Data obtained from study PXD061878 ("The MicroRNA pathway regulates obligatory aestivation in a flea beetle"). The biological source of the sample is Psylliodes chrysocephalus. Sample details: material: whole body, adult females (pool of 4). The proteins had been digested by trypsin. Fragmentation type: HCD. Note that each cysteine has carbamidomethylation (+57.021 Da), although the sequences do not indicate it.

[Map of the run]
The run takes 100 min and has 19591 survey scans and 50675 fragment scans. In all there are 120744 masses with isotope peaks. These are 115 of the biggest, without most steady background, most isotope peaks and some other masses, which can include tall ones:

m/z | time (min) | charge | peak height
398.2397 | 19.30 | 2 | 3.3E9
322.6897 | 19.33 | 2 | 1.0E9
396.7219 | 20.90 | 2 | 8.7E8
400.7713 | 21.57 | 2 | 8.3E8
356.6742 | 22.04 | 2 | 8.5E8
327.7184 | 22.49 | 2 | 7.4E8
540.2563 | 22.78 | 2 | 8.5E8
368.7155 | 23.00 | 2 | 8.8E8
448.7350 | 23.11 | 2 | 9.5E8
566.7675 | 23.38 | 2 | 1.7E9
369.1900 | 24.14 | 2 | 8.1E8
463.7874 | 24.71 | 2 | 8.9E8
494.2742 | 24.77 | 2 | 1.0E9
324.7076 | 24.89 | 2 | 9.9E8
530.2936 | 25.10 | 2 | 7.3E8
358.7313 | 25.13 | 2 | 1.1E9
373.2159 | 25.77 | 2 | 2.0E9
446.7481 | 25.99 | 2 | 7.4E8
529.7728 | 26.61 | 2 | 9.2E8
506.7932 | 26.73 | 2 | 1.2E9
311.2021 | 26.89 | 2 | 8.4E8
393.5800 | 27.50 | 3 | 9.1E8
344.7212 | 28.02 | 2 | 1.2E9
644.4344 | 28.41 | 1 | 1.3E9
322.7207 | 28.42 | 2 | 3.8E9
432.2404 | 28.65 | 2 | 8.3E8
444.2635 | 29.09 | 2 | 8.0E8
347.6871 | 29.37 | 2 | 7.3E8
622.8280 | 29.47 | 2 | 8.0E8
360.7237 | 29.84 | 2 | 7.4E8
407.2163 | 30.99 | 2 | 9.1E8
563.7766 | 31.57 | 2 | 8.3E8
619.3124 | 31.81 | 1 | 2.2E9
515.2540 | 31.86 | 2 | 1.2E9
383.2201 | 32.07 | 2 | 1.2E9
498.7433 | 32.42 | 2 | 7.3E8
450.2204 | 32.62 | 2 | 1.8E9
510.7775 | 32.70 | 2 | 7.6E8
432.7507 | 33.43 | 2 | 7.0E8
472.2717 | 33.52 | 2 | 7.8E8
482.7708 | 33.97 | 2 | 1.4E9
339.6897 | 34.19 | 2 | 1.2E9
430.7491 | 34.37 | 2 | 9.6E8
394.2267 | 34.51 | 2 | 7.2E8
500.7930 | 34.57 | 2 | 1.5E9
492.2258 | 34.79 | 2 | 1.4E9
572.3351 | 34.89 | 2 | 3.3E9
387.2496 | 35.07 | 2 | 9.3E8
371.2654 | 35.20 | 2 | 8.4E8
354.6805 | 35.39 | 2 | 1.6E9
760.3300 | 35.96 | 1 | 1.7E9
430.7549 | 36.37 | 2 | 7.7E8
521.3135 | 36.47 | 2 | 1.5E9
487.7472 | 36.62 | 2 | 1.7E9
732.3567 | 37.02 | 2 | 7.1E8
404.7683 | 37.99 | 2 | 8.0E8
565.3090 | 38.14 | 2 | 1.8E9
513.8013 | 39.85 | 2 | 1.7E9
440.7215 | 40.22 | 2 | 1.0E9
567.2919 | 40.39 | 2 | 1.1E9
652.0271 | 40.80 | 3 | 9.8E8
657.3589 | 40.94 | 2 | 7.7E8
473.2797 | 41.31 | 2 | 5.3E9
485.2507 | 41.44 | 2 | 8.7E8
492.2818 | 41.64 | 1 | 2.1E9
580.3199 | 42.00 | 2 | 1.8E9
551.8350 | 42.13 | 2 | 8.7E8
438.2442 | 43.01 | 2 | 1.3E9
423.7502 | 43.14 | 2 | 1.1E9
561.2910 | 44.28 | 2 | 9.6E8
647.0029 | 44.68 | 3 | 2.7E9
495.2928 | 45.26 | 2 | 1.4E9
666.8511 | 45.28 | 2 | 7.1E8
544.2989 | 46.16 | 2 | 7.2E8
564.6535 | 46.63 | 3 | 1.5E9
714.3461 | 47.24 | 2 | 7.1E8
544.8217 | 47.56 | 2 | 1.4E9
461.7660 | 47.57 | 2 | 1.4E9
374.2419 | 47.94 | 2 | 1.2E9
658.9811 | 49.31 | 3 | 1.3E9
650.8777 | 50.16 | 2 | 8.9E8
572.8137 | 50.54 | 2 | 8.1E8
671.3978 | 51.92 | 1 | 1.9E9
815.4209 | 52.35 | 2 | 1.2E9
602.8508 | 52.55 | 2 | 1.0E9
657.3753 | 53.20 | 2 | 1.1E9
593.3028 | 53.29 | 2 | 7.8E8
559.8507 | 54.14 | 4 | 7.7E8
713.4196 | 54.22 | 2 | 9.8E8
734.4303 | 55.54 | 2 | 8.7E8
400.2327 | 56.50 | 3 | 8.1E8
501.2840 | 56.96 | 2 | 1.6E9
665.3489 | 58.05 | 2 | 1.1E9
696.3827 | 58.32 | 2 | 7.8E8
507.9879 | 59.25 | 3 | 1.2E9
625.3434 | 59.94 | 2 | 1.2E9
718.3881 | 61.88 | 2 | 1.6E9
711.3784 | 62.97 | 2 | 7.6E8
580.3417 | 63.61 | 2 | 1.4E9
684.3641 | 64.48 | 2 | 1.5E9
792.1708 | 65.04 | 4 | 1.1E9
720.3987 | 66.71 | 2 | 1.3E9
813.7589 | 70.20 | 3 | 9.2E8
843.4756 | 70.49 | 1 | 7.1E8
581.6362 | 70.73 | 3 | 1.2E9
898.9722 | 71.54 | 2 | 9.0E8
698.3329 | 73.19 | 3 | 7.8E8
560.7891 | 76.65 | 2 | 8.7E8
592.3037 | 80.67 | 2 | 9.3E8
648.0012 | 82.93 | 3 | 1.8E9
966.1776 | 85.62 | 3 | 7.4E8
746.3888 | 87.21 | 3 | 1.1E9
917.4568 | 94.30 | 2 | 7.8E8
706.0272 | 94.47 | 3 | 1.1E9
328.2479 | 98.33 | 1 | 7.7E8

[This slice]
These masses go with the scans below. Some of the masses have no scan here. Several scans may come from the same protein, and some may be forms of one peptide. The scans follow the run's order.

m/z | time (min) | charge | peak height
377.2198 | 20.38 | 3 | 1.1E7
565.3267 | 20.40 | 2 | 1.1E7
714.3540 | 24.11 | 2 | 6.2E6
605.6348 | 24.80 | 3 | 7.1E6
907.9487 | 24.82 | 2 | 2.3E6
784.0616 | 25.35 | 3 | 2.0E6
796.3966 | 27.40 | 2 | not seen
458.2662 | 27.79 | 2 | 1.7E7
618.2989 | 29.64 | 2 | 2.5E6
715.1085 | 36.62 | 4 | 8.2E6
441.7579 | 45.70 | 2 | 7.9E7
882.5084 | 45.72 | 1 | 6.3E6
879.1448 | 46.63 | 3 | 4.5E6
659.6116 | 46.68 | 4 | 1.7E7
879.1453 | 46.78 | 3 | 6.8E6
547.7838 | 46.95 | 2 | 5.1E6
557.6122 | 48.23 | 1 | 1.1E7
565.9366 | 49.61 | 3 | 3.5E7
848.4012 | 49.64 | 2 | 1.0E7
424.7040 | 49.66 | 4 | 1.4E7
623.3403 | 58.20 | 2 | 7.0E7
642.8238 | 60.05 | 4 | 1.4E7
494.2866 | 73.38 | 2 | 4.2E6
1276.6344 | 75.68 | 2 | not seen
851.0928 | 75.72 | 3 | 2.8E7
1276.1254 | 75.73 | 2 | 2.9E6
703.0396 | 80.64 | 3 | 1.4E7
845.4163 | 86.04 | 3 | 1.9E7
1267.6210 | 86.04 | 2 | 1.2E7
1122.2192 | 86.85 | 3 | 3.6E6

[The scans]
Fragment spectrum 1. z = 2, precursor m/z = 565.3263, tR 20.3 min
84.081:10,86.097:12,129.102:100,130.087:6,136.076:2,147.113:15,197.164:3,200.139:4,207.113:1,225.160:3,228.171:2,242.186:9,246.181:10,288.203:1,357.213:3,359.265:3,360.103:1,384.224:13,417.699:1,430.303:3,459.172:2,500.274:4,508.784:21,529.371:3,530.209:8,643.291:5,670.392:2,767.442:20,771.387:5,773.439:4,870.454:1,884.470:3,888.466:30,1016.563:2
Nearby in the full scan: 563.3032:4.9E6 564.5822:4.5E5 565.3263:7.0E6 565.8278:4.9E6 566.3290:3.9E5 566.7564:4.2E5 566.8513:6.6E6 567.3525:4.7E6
Top hit: LKDEDVAIVK (99%)
Source protein: Protein disulfide-isomerase (PSYICH_LOCUS4166, A0A9P0CMB4)
Ion assignments:
  84.081 immonium K-NH3
  86.097 immonium L/I
  129.102 y1-H2O
  130.087 y1-NH3
  147.113 y1
  225.160 b2-NH3
  228.171 y2-H2O
  242.186 b2
  246.181 y2
  357.213 b3
  359.265 y3
  360.103 int. DED
  430.303 y4
  459.172 int. DEDV
  500.274 y9-NH3++
  508.784 y9++
  529.371 y5
  771.387 b7
  773.439 y7
  870.454 y8-H2O
  884.470 b8
  888.466 y8
  1016.563 y9

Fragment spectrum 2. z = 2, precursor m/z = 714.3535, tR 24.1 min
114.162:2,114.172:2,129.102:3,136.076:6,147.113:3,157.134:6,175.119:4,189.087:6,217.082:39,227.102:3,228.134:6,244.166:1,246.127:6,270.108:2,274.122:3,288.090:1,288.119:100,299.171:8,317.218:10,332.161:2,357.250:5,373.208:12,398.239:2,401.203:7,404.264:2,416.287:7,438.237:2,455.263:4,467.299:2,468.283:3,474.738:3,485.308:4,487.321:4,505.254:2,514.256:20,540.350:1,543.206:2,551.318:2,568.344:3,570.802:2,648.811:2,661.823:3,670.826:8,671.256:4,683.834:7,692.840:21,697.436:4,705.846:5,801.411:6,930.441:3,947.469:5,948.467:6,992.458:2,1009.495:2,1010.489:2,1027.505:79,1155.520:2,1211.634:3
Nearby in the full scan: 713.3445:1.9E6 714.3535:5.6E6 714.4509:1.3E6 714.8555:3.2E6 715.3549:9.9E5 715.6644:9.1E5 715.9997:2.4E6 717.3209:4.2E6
Top hit: SEAIPESNDQPLK (99%)
Source protein: Protein disulfide-isomerase (PSYICH_LOCUS4166, A0A9P0CMB4)
Ion assignments:
  129.102 y1-H2O
  147.113 y1
  189.087 a2
  217.082 b2
  227.102 int. PE
  270.108 b3-H2O
  288.119 b3
  357.250 y3
  373.208 a4
  401.203 b4
  467.299 y4-H2O
  468.283 y4-NH3
  485.308 y4
  505.254 y9-H2O++
  514.256 y9++
  543.206 int. PESND
  570.802 y10++
  705.846 prec-NH3++
  801.411 y7
  1009.495 y9-H2O
  1010.489 y9-H2O isotope
  1027.505 y9
  1211.634 y11

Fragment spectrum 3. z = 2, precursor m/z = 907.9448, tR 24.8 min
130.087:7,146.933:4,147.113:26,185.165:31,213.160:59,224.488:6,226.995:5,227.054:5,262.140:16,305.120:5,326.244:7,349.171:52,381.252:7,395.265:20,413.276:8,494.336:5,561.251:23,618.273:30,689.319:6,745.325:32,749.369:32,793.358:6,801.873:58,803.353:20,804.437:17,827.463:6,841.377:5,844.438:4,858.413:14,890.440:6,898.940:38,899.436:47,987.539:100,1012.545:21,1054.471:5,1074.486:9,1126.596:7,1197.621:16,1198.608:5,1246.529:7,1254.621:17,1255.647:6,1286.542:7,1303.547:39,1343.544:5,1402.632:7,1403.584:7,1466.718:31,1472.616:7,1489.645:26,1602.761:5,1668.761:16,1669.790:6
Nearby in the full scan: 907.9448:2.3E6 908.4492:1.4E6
Top hit: VLLSVGGDRDNAGPDSDK (99%)
Source protein: GH18 domain-containing protein (PSYICH_LOCUS14918, A0A9P0D5I4)
Ion assignments:
  130.087 y1-NH3
  147.113 y1
  185.165 a2
  213.160 b2
  262.140 y2
  326.244 b3
  349.171 y3
  395.265 b4-H2O
  413.276 b4
  494.336 b5-H2O
  561.251 y5
  618.273 y6
  745.325 y15++
  793.358 y16-NH3++
  801.873 y16++
  803.353 y8
  858.413 y17++
  898.940 prec-H2O++
  899.436 prec-NH3++
  1012.545 b10
  1074.486 y10
  1126.596 b11
  1197.621 b12
  1246.529 y12
  1303.547 y13
  1402.632 y14
  1466.718 b15
  1472.616 y15-NH3
  1489.645 y15

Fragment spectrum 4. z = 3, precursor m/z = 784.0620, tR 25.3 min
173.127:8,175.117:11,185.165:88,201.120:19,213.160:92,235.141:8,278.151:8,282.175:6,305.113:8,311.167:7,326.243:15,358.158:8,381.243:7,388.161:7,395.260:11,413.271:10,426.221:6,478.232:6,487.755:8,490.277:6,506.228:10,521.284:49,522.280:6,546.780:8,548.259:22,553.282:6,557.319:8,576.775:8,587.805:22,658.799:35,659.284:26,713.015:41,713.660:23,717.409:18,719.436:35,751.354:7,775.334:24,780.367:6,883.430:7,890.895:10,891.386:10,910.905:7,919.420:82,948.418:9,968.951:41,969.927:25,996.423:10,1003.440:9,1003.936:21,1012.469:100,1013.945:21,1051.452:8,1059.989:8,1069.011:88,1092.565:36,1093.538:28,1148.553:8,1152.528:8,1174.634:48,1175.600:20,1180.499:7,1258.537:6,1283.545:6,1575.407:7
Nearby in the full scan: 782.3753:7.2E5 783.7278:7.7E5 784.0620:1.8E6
Top hit: VLLSVGGDRDNAGPDSDKAATYK at M+1 (90%)
Source protein: GH18 domain-containing protein (PSYICH_LOCUS14918, A0A9P0D5I4)
Ion assignments:
  185.165 a2
  213.160 b2
  326.243 b3
  395.260 b4-H2O
  413.271 b4
  548.259 y10++
  576.775 y11++
  890.895 y17++
  910.905 y18-NH3++
  919.420 y18++
  968.951 y19++
  1012.469 y20++
  1059.989 y21-H2O++
  1069.011 y21++
  1093.538 b22-NH3++

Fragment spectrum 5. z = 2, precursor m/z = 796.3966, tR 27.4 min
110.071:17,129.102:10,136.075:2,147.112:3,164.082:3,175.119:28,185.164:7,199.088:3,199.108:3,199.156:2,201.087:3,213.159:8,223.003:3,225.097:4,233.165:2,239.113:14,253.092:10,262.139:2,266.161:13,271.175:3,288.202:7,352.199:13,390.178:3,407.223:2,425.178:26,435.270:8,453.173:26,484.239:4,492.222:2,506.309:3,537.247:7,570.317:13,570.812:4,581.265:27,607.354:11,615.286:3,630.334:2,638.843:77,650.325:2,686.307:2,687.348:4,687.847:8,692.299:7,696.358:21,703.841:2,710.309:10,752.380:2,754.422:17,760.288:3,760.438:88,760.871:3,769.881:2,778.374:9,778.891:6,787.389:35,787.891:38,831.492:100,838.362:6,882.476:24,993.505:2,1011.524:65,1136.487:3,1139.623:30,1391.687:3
Top hit: AEDHKEQFTAFIR (99%)
Source protein: GH18 domain-containing protein (PSYICH_LOCUS14918, A0A9P0D5I4)
Ion assignments:
  110.071 immonium H
  175.119 y1
  201.087 b2
  225.097 int. DH-CO
  253.092 int. DH
  266.161 int. HK
  271.175 y2-NH3
  288.202 y2
  425.178 a4
  435.270 y3
  453.173 b4
  506.309 y4
  570.317 y9++
  581.265 b5
  607.354 y5
  630.334 y10-NH3++
  638.843 y10++
  687.348 y11-H2O++
  687.847 y11-NH3++
  692.299 b6-H2O
  696.358 y11++
  710.309 b6
  754.422 y6
  760.871 y12++
  787.389 prec-H2O++
  787.891 prec-NH3++
  838.362 b7
  882.476 y7
  993.505 y8-H2O
  1011.524 y8
  1139.623 y9
  1391.687 y11

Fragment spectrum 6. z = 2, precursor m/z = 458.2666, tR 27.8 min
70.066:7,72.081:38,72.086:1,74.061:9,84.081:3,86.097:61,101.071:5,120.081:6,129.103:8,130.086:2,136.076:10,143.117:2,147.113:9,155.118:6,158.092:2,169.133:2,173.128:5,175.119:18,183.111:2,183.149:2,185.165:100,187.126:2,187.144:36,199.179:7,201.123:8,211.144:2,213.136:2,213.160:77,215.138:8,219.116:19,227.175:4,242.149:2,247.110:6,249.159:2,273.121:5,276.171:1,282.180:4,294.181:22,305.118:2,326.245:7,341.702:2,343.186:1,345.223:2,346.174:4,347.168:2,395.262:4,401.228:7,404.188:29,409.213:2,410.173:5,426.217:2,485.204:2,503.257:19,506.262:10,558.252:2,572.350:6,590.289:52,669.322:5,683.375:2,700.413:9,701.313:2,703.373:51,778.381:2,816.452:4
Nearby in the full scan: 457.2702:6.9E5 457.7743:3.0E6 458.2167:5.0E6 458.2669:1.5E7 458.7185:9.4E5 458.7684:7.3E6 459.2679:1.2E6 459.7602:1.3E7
Against scan 3, the neutral mass is about 899.36 Da lighter. Shared peaks include scan 3's b2 and b3. Shifted by that mass: scan 3's y12 to 347.168 (y3 here), y13 to 404.188 (y4 here), y15 to 590.289 (y6 here).
Top hit: VLLSVGGDR (99%)
Source protein: GH18 domain-containing protein (PSYICH_LOCUS14918, A0A9P0D5I4)
Ion assignments:
  72.081 immonium V
  86.097 immonium L/I
  158.092 y1-NH3
  173.128 int. LS-CO
  175.119 y1
  183.111 int. LS-H2O
  185.165 a2
  199.179 int. LL-CO
  201.123 int. LS
  213.160 b2
  227.175 int. LL
  273.121 y2-NH3
  326.245 b3
  343.186 y7-H2O++
  347.168 y3
  395.262 b4-H2O
  404.188 y4
  503.257 y5
  590.289 y6
  703.373 y7
  816.452 y8

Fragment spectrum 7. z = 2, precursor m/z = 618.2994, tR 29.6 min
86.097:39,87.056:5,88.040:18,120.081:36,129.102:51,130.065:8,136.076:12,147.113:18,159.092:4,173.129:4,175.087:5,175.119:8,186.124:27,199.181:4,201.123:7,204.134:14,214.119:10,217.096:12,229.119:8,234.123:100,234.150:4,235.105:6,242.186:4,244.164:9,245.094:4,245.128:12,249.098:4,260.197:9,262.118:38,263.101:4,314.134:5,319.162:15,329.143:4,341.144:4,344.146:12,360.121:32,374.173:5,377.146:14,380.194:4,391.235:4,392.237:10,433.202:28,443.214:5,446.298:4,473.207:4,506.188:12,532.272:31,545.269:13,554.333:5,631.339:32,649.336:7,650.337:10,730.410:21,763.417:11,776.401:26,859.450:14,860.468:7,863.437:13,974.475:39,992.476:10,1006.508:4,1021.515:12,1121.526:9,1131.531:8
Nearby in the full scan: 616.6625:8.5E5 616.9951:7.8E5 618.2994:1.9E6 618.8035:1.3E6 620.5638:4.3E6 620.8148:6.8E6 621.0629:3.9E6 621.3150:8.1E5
Top hit: NFDEVVVNN(deam)GK (99%)
Source protein: Protein disulfide-isomerase (PSYICH_LOCUS4166, A0A9P0CMB4)
Ion assignments:
  87.056 a1
  88.040 immonium D
  120.081 immonium F
  129.102 y1-H2O
  147.113 y1
  186.124 y2-H2O
  201.123 int. EV-CO
  204.134 y2
  214.119 int. VN
  229.119 int. EV
  234.123 a2
  245.094 b2-NH3
  262.118 b2
  263.101 int. FD
  319.162 y3
  329.143 int. VNN(deam)
  344.146 int. DEV
  360.121 b3-NH3
  377.146 b3
  433.202 y4
  443.214 int. DEVV
  506.188 b4
  532.272 y5
  631.339 y6
  730.410 y7
  859.450 y8
  974.475 y9

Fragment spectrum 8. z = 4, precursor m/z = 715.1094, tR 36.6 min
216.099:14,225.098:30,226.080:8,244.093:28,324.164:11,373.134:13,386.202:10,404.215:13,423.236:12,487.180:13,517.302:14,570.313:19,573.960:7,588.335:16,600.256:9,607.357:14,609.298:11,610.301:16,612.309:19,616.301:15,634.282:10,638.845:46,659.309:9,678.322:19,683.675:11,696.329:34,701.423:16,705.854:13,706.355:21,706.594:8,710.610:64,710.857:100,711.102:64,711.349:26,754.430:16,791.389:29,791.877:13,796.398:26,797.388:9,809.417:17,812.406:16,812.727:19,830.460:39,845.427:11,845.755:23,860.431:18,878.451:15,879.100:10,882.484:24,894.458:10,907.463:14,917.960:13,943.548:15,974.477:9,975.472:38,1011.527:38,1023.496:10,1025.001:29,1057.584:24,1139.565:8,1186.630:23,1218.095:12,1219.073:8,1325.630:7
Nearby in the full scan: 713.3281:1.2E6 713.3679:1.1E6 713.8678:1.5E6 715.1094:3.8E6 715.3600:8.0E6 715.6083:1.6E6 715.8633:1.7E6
Against scan 5, this peptide measures about 1265.63 Da heavier. The peaks in common include scan 5's y5, y6, y7, y8, y9++ and y10++.
Top hit: HSVVGESIVDDKAEDHKEQFTAFIR (99%)
Source protein: GH18 domain-containing protein (PSYICH_LOCUS14918, A0A9P0D5I4)
Ion assignments:
  225.098 b2
  324.164 b3
  386.202 int. KEQ
  423.236 b4
  570.313 y9++
  573.960 y14+++
  607.357 y5
  609.298 b6
  612.309 y15+++
  616.301 b17+++
  638.845 y10++
  659.309 b18+++
  678.322 b7-H2O
  683.675 y17+++
  696.329 b7
  710.610 prec-H2O++++
  710.857 prec-NH3++++
  711.102 prec-NH3++++ isotope
  711.349 prec-NH3++++ 2nd isotope
  754.430 y6
  796.398 y13++
  809.417 b8
  812.406 y21+++
  845.427 y22+++
  845.755 y22+++ isotope
  860.431 y14++
  878.451 y23+++
  882.484 y7
  907.463 y24+++
  917.960 y15++
  975.472 y16++
  1011.527 y8
  1023.496 b10
  1025.001 y17++
  1218.095 y21++
Further peaks fit a co-eluting peptide: NEENIELAIEQK, 2+, precursor 715.36. Ions: b2 244.093, b3 373.134, y3 404.215, b4 487.180, y4 517.302, y5 588.335, y6 701.423, y7 830.460, y8 943.548, y9 1057.584, y10 1186.630

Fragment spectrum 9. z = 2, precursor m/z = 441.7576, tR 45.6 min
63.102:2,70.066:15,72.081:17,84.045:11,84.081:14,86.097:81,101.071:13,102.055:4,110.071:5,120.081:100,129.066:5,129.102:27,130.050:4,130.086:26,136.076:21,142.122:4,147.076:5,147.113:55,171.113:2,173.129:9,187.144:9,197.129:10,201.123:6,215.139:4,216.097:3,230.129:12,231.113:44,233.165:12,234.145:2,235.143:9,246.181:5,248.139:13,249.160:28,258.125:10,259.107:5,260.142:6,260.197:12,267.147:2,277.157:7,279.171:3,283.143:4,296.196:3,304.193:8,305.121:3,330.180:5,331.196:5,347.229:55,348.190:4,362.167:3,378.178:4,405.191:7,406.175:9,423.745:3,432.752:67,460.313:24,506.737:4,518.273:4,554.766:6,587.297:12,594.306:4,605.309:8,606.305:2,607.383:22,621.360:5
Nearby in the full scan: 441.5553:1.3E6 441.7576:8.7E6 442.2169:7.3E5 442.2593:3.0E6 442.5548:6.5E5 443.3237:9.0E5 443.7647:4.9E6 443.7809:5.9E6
Top hit: QFFISIK (99%)
Source protein: GH18 domain-containing protein (PSYICH_LOCUS14918, A0A9P0D5I4)
Ion assignments:
  84.045 immonium Q-NH3
  84.081 immonium K-NH3
  86.097 immonium L/I
  101.071 a1
  120.081 immonium F
  129.102 y1-H2O
  130.086 y1-NH3
  147.113 y1
  173.129 int. IS-CO
  201.123 int. IS
  248.139 a2
  258.125 b2-H2O
  259.107 b2-NH3
  260.197 y2
  304.193 y5++
  330.180 int. FIS-H2O
  347.229 y3
  348.190 int. FIS
  405.191 b3-H2O
  406.175 b3-NH3
  432.752 prec-H2O++
  460.313 y4
  518.273 b4-H2O
  605.309 b5-H2O
  607.383 y5

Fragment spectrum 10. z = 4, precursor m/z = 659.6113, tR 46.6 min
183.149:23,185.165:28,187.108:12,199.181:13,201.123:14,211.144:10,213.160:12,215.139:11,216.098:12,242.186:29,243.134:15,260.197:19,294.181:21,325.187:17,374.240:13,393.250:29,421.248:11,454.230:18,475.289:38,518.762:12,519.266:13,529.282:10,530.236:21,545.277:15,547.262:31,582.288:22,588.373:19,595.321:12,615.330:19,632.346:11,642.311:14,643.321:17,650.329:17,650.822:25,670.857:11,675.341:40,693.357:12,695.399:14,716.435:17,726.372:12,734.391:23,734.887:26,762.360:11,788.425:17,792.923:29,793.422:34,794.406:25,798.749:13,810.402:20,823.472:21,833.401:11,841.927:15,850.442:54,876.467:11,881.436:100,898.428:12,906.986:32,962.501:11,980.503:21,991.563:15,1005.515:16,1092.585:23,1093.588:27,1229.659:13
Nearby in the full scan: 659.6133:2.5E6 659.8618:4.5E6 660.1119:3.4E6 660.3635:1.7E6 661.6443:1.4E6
Top hit: IKPLNEQLDVQQHTFQQITNLK (99%)
Source protein: GH18 domain-containing protein (PSYICH_LOCUS14918, A0A9P0D5I4)
Ion assignments:
  242.186 b2
  260.197 y2
  325.187 int. PLN
  374.240 y3
  454.230 int. PLNE
  475.289 y4
  582.288 int. PLNEQ
  588.373 y5
  615.330 y10++
  670.857 y11-NH3++
  695.399 b6
  716.435 y6
  734.391 y12-H2O++
  734.887 y12-NH3++
  792.923 y13++
  793.422 y13++ isotope
  798.749 y20+++
  823.472 b7
  841.927 y14-NH3++
  850.442 y14++
  906.986 y15++
  962.501 y16-NH3++
  991.563 y8
  1092.585 y9
  1093.588 y9 isotope
  1229.659 y10

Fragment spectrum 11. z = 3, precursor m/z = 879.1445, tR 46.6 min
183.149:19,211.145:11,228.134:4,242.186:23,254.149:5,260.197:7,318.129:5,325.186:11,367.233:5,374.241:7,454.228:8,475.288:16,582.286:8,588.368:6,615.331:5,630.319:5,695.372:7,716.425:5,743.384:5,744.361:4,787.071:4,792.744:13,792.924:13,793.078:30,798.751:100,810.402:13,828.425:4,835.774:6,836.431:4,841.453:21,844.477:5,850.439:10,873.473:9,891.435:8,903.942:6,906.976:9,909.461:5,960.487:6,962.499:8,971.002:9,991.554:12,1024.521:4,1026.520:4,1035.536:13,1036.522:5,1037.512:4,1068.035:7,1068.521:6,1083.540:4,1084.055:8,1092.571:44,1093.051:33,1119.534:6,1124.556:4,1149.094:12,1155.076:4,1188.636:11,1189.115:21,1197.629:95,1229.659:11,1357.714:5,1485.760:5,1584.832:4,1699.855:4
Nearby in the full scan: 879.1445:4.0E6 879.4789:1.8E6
Same neutral mass as scan 10, in a different charge state and at about the same time. Recurring here: scan 10's y6, y8, y10, y10++, y13++, y14++, y15++ and y20+++.
Top hit: IKPLNEQLDVQQHTFQQITNLK (99%)
Source protein: GH18 domain-containing protein (PSYICH_LOCUS14918, A0A9P0D5I4)
Ion assignments:
  183.149 int. PL-CO
  211.145 int. PL
  228.134 int. LN
  242.186 b2
  260.197 y2
  325.186 int. PLN
  374.241 y3
  454.228 int. PLNE
  475.288 y4
  582.286 int. PLNEQ
  588.368 y5
  615.331 y10++
  695.372 b12-NH3++
  716.425 y6
  743.384 y12++
  792.924 y13++
  798.751 y20+++
  844.477 y7
  850.439 y14++
  873.473 prec-NH3+++
  906.976 y15++
  960.487 b16++
  962.499 y16-NH3++
  971.002 y16++
  991.554 y8
  1024.521 b17++
  1026.520 y17-H2O++
  1035.536 y17++
  1083.540 y18-H2O++
  1084.055 y18-NH3++
  1092.571 y18++
  1149.094 y19++
  1188.636 b20++
  1189.115 y20-NH3++
  1197.629 y20++
  1229.659 y10
  1357.714 y11
  1485.760 y12
  1584.832 y13
  1699.855 y14

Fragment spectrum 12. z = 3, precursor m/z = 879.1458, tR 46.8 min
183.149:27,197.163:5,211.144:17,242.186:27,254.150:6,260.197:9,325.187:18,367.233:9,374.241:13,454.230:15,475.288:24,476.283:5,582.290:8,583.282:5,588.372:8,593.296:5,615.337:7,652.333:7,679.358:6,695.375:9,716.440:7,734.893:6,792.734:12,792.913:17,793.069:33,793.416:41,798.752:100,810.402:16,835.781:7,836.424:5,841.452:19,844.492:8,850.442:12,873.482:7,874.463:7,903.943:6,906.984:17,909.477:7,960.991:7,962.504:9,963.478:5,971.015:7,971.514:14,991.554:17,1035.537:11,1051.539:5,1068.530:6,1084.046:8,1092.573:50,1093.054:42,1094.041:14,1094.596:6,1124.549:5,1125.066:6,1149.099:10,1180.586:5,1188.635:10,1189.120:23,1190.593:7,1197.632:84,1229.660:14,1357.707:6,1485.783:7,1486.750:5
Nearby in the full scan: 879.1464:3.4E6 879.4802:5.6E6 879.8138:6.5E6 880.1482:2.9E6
The same neutral mass as scan 10, at another charge and at about the same time. Shared peaks include that scan's y4, y5, y8, y10, y10++, y14++, y15++ and y20+++.
Top hit: IKPLNEQLDVQQHTFQQITNLK (99%)
Source protein: GH18 domain-containing protein (PSYICH_LOCUS14918, A0A9P0D5I4)
Ion assignments:
  183.149 int. PL-CO
  211.144 int. PL
  242.186 b2
  260.197 y2
  325.187 int. PLN
  374.241 y3
  454.230 int. PLNE
  475.288 y4
  582.290 int. PLNEQ
  588.372 y5
  615.337 y10++
  679.358 y11++
  695.375 b12-NH3++
  798.752 y20+++
  841.452 y21+++
  844.492 y7
  850.442 y14++
  906.984 y15++
  962.504 y16-NH3++
  971.015 y16++
  971.514 y16++ isotope
  991.554 y8
  1035.537 y17++
  1084.046 y18-NH3++
  1149.099 y19++
  1189.120 y20-NH3++
  1197.632 y20++
  1229.660 y10
  1485.783 y12

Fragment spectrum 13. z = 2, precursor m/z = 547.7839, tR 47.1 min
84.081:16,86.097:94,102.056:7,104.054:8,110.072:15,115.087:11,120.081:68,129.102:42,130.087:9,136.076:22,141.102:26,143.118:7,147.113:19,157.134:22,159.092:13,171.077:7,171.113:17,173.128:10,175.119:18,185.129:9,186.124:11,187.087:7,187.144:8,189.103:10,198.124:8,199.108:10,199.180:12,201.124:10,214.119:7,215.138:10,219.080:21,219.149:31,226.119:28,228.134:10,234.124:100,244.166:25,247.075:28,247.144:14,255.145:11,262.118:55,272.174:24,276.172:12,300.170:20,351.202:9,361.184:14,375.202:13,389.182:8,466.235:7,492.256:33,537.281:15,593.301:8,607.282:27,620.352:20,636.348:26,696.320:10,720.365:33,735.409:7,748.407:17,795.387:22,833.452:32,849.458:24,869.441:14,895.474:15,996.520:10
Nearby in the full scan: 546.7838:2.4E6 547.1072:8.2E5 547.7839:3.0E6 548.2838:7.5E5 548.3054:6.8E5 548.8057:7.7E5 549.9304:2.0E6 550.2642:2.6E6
Top hit: LWVTEDFGK (90%)
Source protein: Sortilin-related receptor (PSYICH_LOCUS3696, A0A9P0CM53)
Ion assignments:
  84.081 immonium K-NH3
  86.097 immonium L/I
  102.056 immonium E
  120.081 immonium F
  129.102 y1-H2O
  130.087 y1-NH3
  147.113 y1
  159.092 immonium W
  186.124 y2-H2O
  272.174 a2
  300.170 b2
  351.202 y3
  696.320 y6
  795.387 y7

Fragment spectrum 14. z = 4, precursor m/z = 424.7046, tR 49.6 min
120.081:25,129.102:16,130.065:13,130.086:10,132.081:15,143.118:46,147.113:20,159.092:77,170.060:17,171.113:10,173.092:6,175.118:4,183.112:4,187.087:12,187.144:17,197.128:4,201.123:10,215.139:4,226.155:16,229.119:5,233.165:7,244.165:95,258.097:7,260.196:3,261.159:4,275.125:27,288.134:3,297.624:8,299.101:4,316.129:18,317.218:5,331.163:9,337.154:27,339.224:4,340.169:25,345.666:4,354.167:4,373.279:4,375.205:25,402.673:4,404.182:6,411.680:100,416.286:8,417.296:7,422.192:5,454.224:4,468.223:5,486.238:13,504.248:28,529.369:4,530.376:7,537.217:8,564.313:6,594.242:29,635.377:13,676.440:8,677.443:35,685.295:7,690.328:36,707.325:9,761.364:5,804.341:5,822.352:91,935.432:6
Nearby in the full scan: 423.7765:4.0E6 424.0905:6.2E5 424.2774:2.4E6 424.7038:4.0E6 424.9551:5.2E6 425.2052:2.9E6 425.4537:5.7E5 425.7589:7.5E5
Top hit: HHFDGIDLAWEMPK (99%)
Source protein: GH18 domain-containing protein (PSYICH_LOCUS14918, A0A9P0D5I4)
Ion assignments:
  120.081 immonium F
  129.102 y1-H2O
  130.086 y1-NH3
  143.118 int. GI-CO
  147.113 y1
  159.092 immonium W
  171.113 int. GI
  201.123 int. ID-CO
  226.155 y2-H2O
  229.119 int. ID
  244.165 y2
  275.125 b2
  288.134 int. WE-CO
  297.624 b5++
  316.129 int. WE
  337.154 y5-NH3++
  345.666 y5++
  354.167 b6++
  375.205 y3
  402.673 b7-H2O++
  404.182 b3-H2O
  411.680 b7++
  422.192 b3
  468.223 b8++
  486.238 y4-H2O
  504.248 y4
  537.217 b4
  594.242 b5
  690.328 y5
  707.325 b6
  761.364 y6
  804.341 b7-H2O
  822.352 b7
  935.432 b8

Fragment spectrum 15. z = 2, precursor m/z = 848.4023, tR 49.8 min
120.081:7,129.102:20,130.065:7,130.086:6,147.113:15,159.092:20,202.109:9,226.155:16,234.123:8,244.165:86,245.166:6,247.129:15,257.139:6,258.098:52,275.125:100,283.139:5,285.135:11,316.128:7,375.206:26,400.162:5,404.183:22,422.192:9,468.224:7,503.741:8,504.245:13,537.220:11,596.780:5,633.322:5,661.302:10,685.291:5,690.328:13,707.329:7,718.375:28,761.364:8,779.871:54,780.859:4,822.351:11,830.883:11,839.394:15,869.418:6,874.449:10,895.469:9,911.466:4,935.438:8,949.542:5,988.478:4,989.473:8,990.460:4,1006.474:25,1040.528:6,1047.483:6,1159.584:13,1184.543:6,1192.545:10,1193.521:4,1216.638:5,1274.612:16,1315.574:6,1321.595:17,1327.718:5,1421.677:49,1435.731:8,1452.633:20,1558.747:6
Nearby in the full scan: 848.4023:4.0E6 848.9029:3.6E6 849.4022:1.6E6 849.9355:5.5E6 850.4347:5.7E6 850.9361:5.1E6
Same neutral mass as scan 14, in a different charge state and at about the same time. Recurring here: scan 14's b8, b8++, y1, y2, y3, y4, y5 and y6.
Top hit: HHFDGIDLAWEMPK (99%)
Source protein: GH18 domain-containing protein (PSYICH_LOCUS14918, A0A9P0D5I4)
Ion assignments:
  120.081 immonium F
  129.102 y1-H2O
  130.086 y1-NH3
  147.113 y1
  159.092 immonium W
  226.155 y2-H2O
  244.165 y2
  247.129 a2
  257.139 int. HF-CO
  275.125 b2
  285.135 int. HF
  316.128 int. WE
  375.206 y3
  400.162 int. HFD
  404.183 b3-H2O
  422.192 b3
  468.224 b8++
  503.741 b9++
  504.245 y4
  537.220 b4
  596.780 b10++
  661.302 b11++
  690.328 y5
  707.329 b6
  761.364 y6
  779.871 y13++
  822.351 b7
  839.394 prec-H2O++
  874.449 y7
  935.438 b8
  989.473 y8
  1006.474 b9
  1159.584 y10
  1192.545 b10
  1274.612 y11
  1321.595 b11
  1421.677 y12
  1452.633 b12
  1558.747 y13

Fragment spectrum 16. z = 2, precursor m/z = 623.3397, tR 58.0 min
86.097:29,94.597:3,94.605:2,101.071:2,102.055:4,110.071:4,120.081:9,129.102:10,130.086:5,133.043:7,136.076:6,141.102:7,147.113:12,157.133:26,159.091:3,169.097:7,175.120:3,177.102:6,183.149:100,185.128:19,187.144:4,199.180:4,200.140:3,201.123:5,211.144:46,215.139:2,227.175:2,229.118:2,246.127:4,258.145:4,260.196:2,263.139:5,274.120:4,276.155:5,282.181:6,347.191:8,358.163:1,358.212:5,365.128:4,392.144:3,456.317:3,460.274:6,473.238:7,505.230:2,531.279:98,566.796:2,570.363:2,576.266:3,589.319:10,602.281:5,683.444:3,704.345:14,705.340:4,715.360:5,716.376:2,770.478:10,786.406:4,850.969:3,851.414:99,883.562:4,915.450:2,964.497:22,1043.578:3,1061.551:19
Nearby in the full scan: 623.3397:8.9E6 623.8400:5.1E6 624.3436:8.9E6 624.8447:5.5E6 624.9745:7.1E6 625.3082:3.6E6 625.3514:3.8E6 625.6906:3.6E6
Top hit: LAPIFDELAEK (99%)
Source protein: Protein disulfide-isomerase (PSYICH_LOCUS4166, A0A9P0CMB4)
Ion assignments:
  86.097 immonium L/I
  102.055 immonium E
  120.081 immonium F
  129.102 y1-H2O
  130.086 y1-NH3
  141.102 int. AP-CO
  147.113 y1
  157.133 a2
  169.097 int. AP
  183.149 int. PI-CO
  185.128 b2
  211.144 int. PI
  258.145 y2-H2O
  276.155 y2
  282.181 b3
  347.191 y3
  358.163 int. DEL
  358.212 int. PIF
  392.144 int. FDE
  460.274 y4
  473.238 int. PIFD
  505.230 int. IFDE
  531.279 y9++
  566.796 y10++
  589.319 y5
  602.281 int. PIFDE
  704.345 y6
  715.360 int. PIFDEL
  786.406 b7
  851.414 y7
  964.497 y8
  1061.551 y9

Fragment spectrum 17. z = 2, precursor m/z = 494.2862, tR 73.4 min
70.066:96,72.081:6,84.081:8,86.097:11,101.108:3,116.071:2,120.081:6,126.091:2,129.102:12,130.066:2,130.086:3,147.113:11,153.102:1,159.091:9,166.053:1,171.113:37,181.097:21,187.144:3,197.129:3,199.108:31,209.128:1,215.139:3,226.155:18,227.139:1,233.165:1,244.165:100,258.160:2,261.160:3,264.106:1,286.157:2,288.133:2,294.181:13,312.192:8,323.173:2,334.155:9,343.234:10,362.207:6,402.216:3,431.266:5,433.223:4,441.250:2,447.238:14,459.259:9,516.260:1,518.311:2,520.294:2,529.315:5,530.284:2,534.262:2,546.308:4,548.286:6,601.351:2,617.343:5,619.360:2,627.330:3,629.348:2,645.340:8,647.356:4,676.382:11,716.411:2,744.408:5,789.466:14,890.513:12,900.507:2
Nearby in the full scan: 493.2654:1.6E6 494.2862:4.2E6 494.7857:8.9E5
Top hit: PTLFWVPK (99%)
Source protein: Protein disulfide-isomerase (PSYICH_LOCUS4166, A0A9P0CMB4)
Ion assignments:
  70.066 immonium P
  72.081 immonium V
  84.081 immonium K-NH3
  86.097 immonium L/I
  101.108 immonium K
  120.081 immonium F
  129.102 y1-H2O
  130.086 y1-NH3
  147.113 y1
  159.091 immonium W
  171.113 a2
  181.097 b2-H2O
  187.144 int. TL-CO
  197.129 int. VP
  199.108 b2
  215.139 int. TL
  226.155 y2-H2O
  227.139 y2-NH3
  233.165 int. LF-CO
  244.165 y2
  258.160 int. WV-CO
  261.160 int. LF
  286.157 int. WV
  294.181 b3-H2O
  312.192 b3
  334.155 int. FW
  343.234 y3
  362.207 int. TLF
  431.266 a4
  433.223 int. FWV
  441.250 b4-H2O
  447.238 int. LFW
  459.259 b4
  529.315 y4
  546.308 int. LFWV
  548.286 int. TLFW
  617.343 a5
  627.330 b5-H2O
  645.340 b5
  676.382 y5
  716.411 a6
  744.408 b6
  789.466 y6
  890.513 y7

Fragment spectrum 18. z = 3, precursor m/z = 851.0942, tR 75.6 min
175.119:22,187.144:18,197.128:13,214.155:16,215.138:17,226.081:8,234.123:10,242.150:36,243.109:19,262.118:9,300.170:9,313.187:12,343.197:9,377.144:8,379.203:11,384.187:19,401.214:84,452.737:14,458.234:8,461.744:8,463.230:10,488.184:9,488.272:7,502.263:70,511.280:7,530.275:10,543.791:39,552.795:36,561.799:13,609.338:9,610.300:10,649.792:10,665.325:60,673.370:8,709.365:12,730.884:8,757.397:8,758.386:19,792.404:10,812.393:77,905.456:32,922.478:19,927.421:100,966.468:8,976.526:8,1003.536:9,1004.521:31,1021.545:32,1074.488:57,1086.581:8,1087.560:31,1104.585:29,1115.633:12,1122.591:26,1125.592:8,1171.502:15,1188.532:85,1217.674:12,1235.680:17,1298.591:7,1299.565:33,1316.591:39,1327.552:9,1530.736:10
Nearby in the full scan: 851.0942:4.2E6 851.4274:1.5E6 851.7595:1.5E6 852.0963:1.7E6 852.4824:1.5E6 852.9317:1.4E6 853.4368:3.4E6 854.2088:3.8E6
Top hit: QLAPHLDFVTLQNFDFYTPER (99%)
Source protein: GH18 domain-containing protein (PSYICH_LOCUS14918, A0A9P0D5I4)
Ion assignments:
  175.119 y1
  187.144 int. TL-CO
  197.128 int. TL-H2O
  214.155 a2
  215.138 int. TL
  234.123 int. NF-CO
  242.150 b2
  243.109 int. QN
  262.118 int. NF
  313.187 b3
  343.197 int. TLQ
  377.144 int. NFD
  379.203 b7-H2O++
  384.187 y3-NH3
  401.214 y3
  452.737 b8-H2O++
  461.744 b8++
  463.230 int. PHLD
  502.263 y4
  511.280 b9++
  530.275 b5-NH3
  552.795 b10-H2O++
  561.799 b10++
  609.338 b11-H2O++
  610.300 int. PHLDF
  649.792 y10-H2O++
  665.325 y5
  673.370 b12-H2O++
  709.365 int. PHLDFV
  730.884 b13-NH3++
  757.397 b7-H2O
  758.386 b7-NH3
  812.393 y6
  905.456 b8-NH3
  922.478 b8
  927.421 y7
  1003.536 b9-H2O
  1004.521 b9-NH3
  1021.545 b9
  1074.488 y8
  1104.585 b10-H2O
  1122.591 b10
  1171.502 y9-NH3
  1188.532 y9
  1217.674 b11-H2O
  1235.680 b11
  1298.591 y10-H2O
  1299.565 y10-NH3
  1316.591 y10
  1530.736 y12

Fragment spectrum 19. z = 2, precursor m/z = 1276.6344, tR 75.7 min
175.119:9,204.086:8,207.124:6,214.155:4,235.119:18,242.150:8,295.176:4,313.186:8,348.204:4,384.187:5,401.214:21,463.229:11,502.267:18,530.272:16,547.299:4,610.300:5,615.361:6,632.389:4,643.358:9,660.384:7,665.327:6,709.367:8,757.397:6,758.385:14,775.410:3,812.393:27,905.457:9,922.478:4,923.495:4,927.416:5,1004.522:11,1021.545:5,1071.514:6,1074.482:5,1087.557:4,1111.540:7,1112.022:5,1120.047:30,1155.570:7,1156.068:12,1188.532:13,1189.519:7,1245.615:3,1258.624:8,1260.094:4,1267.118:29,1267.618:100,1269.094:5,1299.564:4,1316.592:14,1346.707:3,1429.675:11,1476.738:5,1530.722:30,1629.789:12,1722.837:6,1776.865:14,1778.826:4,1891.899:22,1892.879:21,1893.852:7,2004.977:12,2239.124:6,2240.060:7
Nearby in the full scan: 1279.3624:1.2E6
Top hit: QLAPHLDFVTLQNFDFYTPER at M+1 (99%)
Source protein: GH18 domain-containing protein (PSYICH_LOCUS14918, A0A9P0D5I4)
Ion assignments:
  175.119 y1
  207.124 int. PH-CO
  214.155 a2
  235.119 int. PH
  242.150 b2
  295.176 b3-H2O
  313.186 b3
  348.204 int. PHL
  384.187 y3-NH3
  401.214 y3
  463.229 int. PHLD
  502.267 y4
  530.272 b5-NH3
  547.299 b5
  610.300 int. PHLDF
  632.389 a6
  643.358 b6-NH3
  660.384 b6
  665.327 y5
  709.367 int. PHLDFV
  757.397 b7-H2O
  758.385 b7-NH3
  775.410 b7
  812.393 y6
  905.457 b8-NH3
  922.478 b8
  927.416 y7
  1004.522 b9-NH3
  1021.545 b9
  1071.514 y17++
  1074.482 y8
  1111.540 y18-NH3++
  1120.047 y18++
  1155.570 y19++
  1156.068 y19++ isotope
  1188.532 y9
  1267.118 prec-H2O++
  1267.618 prec-NH3++
  1299.564 y10-NH3
  1316.592 y10
  1346.707 b12-NH3
  1429.675 y11
  1530.722 y12
  1629.789 y13
  1722.837 b15-NH3
  1776.865 y14
  1891.899 y15
  2004.977 y16

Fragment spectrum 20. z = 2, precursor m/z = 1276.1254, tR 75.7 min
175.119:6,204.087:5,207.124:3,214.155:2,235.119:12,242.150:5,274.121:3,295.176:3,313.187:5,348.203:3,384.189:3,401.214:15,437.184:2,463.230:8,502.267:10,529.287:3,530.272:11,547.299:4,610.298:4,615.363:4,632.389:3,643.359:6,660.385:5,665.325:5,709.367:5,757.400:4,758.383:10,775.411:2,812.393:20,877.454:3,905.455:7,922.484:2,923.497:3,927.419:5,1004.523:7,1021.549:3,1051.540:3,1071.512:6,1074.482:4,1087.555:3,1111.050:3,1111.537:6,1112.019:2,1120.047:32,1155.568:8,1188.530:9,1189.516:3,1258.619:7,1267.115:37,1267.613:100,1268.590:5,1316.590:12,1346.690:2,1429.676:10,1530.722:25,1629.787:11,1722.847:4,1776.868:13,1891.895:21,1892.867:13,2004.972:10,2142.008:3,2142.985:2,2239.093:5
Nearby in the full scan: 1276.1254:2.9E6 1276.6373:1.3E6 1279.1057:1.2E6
Same neutral mass as scan 18, at another charge and at about the same time. Recurring here: scan 18's y4, y5, y6, y7, y8, y9, y10 and y12.
Top hit: QLAPHLDFVTLQNFDFYTPER (90%)
Source protein: GH18 domain-containing protein (PSYICH_LOCUS14918, A0A9P0D5I4)
Ion assignments:
  175.119 y1
  207.124 int. PH-CO
  214.155 a2
  235.119 int. PH
  242.150 b2
  295.176 b3-H2O
  313.187 b3
  348.203 int. PHL
  384.189 y3-NH3
  401.214 y3
  463.230 int. PHLD
  502.267 y4
  529.287 b5-H2O
  530.272 b5-NH3
  547.299 b5
  610.298 int. PHLDF
  632.389 a6
  643.359 b6-NH3
  660.385 b6
  665.325 y5
  709.367 int. PHLDFV
  757.400 b7-H2O
  758.383 b7-NH3
  775.411 b7
  812.393 y6
  905.455 b8-NH3
  922.484 b8
  927.419 y7
  1004.523 b9-NH3
  1021.549 b9
  1071.512 y17++
  1074.482 y8
  1111.050 y18-H2O++
  1111.537 y18-NH3++
  1120.047 y18++
  1155.568 y19++
  1188.530 y9
  1267.115 prec-H2O++
  1267.613 prec-NH3++
  1316.590 y10
  1429.676 y11
  1530.722 y12
  1629.787 y13
  1722.847 b15-NH3
  1776.868 y14
  1891.895 y15
  2004.972 y16
  2142.008 y17
  2239.093 y18

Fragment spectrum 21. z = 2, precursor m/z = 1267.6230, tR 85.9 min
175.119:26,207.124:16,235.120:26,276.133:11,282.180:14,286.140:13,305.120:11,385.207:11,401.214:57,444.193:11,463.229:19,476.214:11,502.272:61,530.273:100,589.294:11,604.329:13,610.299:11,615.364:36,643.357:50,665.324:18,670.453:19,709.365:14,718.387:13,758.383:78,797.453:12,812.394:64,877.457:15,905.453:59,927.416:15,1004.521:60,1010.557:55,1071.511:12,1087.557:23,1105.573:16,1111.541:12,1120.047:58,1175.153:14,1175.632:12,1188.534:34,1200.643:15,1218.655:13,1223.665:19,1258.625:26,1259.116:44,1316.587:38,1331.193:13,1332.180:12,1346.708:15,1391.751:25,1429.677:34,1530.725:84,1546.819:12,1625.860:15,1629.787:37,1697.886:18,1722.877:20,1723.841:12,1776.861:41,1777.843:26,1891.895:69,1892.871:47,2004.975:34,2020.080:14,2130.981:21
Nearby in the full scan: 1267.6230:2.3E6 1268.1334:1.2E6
Relative to scan 20, this peptide measures about 17.00 Da lighter. The peaks in common include scan 20's y11, y12, y13, y14, y15, y16, y17++ and y18++.
Top hit: (pyro)-QLAPHLDFVTLQNFDFYTPER (99%)
Source protein: GH18 domain-containing protein (PSYICH_LOCUS14918, A0A9P0D5I4)
Ion assignments:
  175.119 y1
  207.124 int. PH-CO
  235.120 int. PH
  282.180 int. LAP
  401.214 y3
  463.229 int. PHLD
  530.273 b5
  610.299 int. PHLDF
  615.364 a6
  643.357 b6
  665.324 y5
  709.365 int. PHLDFV
  758.383 b7
  812.394 y6
  877.457 a8
  905.453 b8
  927.416 y7
  1004.521 b9
  1071.511 y17++
  1087.557 b10-H2O
  1105.573 b10
  1111.541 y18-NH3++
  1120.047 y18++
  1188.534 y9
  1200.643 b11-H2O
  1218.655 b11
  1258.625 prec-H2O++
  1259.116 prec-NH3++
  1316.587 y10
  1346.708 b12
  1429.677 y11
  1530.725 y12
  1629.787 y13
  1776.861 y14
  1891.895 y15
  2004.975 y16

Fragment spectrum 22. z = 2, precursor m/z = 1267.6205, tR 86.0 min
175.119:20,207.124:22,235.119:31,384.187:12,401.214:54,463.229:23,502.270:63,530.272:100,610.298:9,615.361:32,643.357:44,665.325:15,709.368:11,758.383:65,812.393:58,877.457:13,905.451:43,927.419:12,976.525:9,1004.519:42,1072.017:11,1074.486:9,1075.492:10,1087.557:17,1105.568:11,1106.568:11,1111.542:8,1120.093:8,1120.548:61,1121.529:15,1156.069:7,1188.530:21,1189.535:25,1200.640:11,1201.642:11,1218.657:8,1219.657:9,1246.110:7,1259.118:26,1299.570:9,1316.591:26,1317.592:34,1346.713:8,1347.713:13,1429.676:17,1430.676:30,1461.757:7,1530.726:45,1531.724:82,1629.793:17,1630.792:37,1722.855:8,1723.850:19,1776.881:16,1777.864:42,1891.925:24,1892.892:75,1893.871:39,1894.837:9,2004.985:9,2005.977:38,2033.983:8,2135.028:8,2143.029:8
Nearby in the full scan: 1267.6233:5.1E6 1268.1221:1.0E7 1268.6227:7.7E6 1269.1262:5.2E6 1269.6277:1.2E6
The same precursor as scan 21 and at about the same time. The peaks in common include scan 21's y6, y7, y9, y10, y11, y12, y13 and y16.
Top hit: (pyro)-QLAPHLDFVTLQNFDFYTPER (99%)
Source protein: GH18 domain-containing protein (PSYICH_LOCUS14918, A0A9P0D5I4)
Ion assignments:
  175.119 y1
  207.124 int. PH-CO
  235.119 int. PH
  384.187 y3-NH3
  401.214 y3
  463.229 int. PHLD
  530.272 b5
  610.298 int. PHLDF
  615.361 a6
  643.357 b6
  665.325 y5
  709.368 int. PHLDFV
  758.383 b7
  812.393 y6
  877.457 a8
  905.451 b8
  927.419 y7
  976.525 a9
  1004.519 b9
  1074.486 y8
  1075.492 y8 isotope
  1087.557 b10-H2O
  1105.568 b10
  1106.568 b10 isotope
  1188.530 y9
  1189.535 y9 isotope
  1200.640 b11-H2O
  1201.642 b11-H2O isotope
  1218.657 b11
  1219.657 b11 isotope
  1259.118 prec-NH3++
  1299.570 y10-NH3
  1316.591 y10
  1317.592 y10 isotope
  1346.713 b12
  1347.713 b12 isotope
  1429.676 y11
  1430.676 y11 isotope
  1530.726 y12
  1531.724 y12 isotope
  1629.793 y13
  1722.855 b15
  2004.985 y16

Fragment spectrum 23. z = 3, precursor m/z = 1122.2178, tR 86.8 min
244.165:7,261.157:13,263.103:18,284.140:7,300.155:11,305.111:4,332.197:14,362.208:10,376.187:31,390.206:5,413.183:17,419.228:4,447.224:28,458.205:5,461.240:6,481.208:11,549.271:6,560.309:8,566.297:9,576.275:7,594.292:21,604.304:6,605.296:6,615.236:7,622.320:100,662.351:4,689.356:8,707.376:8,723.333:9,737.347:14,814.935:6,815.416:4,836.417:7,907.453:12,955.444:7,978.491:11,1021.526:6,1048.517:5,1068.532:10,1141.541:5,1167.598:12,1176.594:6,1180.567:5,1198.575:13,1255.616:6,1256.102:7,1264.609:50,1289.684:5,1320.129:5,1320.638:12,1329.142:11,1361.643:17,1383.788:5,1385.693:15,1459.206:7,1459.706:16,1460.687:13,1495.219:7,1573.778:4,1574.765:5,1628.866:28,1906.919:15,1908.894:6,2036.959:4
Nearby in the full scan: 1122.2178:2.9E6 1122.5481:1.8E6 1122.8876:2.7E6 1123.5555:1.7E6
Top hit: FDIAFLEPALQFCTHLVYGYAGIDPYTNK at M+1 (99%)
Source protein: GH18 domain-containing protein (PSYICH_LOCUS14918, A0A9P0D5I4)
Ion assignments:
  261.157 y2
  263.103 b2
  300.155 int. DIA
  332.197 int. IAF
  362.208 y3
  376.187 b3
  419.228 a4
  447.224 b4
  461.240 int. AFLE
  566.297 a5
  576.275 b5-H2O
  594.292 b5
  604.304 y5-H2O
  605.296 y5-NH3
  622.320 y5
  689.356 b6-H2O
  707.376 b6
  737.347 y6
  836.417 b7
  907.453 y8
  978.491 y9
  1141.541 y10
  1180.567 y20++
  1198.575 y11
  1255.616 y22-H2O++
  1256.102 y22-NH3++
  1264.609 y22++
  1320.129 y23-H2O++
  1320.638 y23-NH3++
  1329.142 y23++
  1361.643 y12
  1385.693 y24++
  1459.206 y25++
  1459.706 y25++ isotope
  1460.687 y13
  1573.778 y14

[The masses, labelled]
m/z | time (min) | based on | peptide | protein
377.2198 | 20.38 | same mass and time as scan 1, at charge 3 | LKDEDVAIVK | Protein disulfide-isomerase (A0A9P0CMB4)
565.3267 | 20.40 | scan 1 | LKDEDVAIVK | Protein disulfide-isomerase (A0A9P0CMB4)
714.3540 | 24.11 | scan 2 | SEAIPESNDQPLK | Protein disulfide-isomerase (A0A9P0CMB4)
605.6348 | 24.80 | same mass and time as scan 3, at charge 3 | VLLSVGGDRDNAGPDSDK | GH18 domain-containing protein (A0A9P0D5I4)
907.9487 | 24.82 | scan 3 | VLLSVGGDRDNAGPDSDK | GH18 domain-containing protein (A0A9P0D5I4)
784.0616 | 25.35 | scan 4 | VLLSVGGDRDNAGPDSDKAATYK at M+1 | GH18 domain-containing protein (A0A9P0D5I4)
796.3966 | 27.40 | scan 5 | AEDHKEQFTAFIR | GH18 domain-containing protein (A0A9P0D5I4)
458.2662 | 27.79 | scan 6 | VLLSVGGDR | GH18 domain-containing protein (A0A9P0D5I4)
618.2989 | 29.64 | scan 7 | NFDEVVVNN(deam)GK | Protein disulfide-isomerase (A0A9P0CMB4)
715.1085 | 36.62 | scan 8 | HSVVGESIVDDKAEDHKEQFTAFIR | GH18 domain-containing protein (A0A9P0D5I4)
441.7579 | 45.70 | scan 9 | QFFISIK | GH18 domain-containing protein (A0A9P0D5I4)
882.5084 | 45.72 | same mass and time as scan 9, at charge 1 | QFFISIK | GH18 domain-containing protein (A0A9P0D5I4)
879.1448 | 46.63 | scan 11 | IKPLNEQLDVQQHTFQQITNLK | GH18 domain-containing protein (A0A9P0D5I4)
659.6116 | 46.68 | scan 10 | IKPLNEQLDVQQHTFQQITNLK | GH18 domain-containing protein (A0A9P0D5I4)
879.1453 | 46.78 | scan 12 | IKPLNEQLDVQQHTFQQITNLK | GH18 domain-containing protein (A0A9P0D5I4)
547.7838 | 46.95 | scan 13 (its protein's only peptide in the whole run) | LWVTEDFGK | Sortilin-related receptor (A0A9P0CM53) (rests on one peptide)
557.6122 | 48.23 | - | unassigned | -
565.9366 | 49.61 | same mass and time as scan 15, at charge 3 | HHFDGIDLAWEMPK | GH18 domain-containing protein (A0A9P0D5I4)
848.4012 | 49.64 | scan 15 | HHFDGIDLAWEMPK | GH18 domain-containing protein (A0A9P0D5I4)
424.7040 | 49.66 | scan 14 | HHFDGIDLAWEMPK | GH18 domain-containing protein (A0A9P0D5I4)
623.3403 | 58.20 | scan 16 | LAPIFDELAEK | Protein disulfide-isomerase (A0A9P0CMB4)
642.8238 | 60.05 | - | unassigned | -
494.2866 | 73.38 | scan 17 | PTLFWVPK | Protein disulfide-isomerase (A0A9P0CMB4)
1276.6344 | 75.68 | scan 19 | QLAPHLDFVTLQNFDFYTPER at M+1 | GH18 domain-containing protein (A0A9P0D5I4)
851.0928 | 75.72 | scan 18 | QLAPHLDFVTLQNFDFYTPER | GH18 domain-containing protein (A0A9P0D5I4)
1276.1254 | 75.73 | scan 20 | QLAPHLDFVTLQNFDFYTPER | GH18 domain-containing protein (A0A9P0D5I4)
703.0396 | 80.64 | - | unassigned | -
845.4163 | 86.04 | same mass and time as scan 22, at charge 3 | (pyro)-QLAPHLDFVTLQNFDFYTPER | GH18 domain-containing protein (A0A9P0D5I4)
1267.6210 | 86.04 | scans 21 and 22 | (pyro)-QLAPHLDFVTLQNFDFYTPER | GH18 domain-containing protein (A0A9P0D5I4)
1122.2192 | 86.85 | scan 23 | FDIAFLEPALQFCTHLVYGYAGIDPYTNK at M+1 | GH18 domain-containing protein (A0A9P0D5I4)

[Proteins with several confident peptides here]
- Scans 1, 2, 7, 16 and 17: 5 peptides of Protein disulfide-isomerase (PSYICH_LOCUS4166, A0A9P0CMB4). These scans cover residues 355-367, 373-383, 400-420 and 438-445 of its 491 residues.
- Scans 3, 4, 5, 6, 8, 9, 10, 11, 12, 14, 15, 18, 19, 20, 21, 22 and 23: 10 peptides of GH18 domain-containing protein (PSYICH_LOCUS14918, A0A9P0D5I4). These scans cover residues 72-122, 130-152, 175-188, 200-231 and 262-282 of its 484 residues.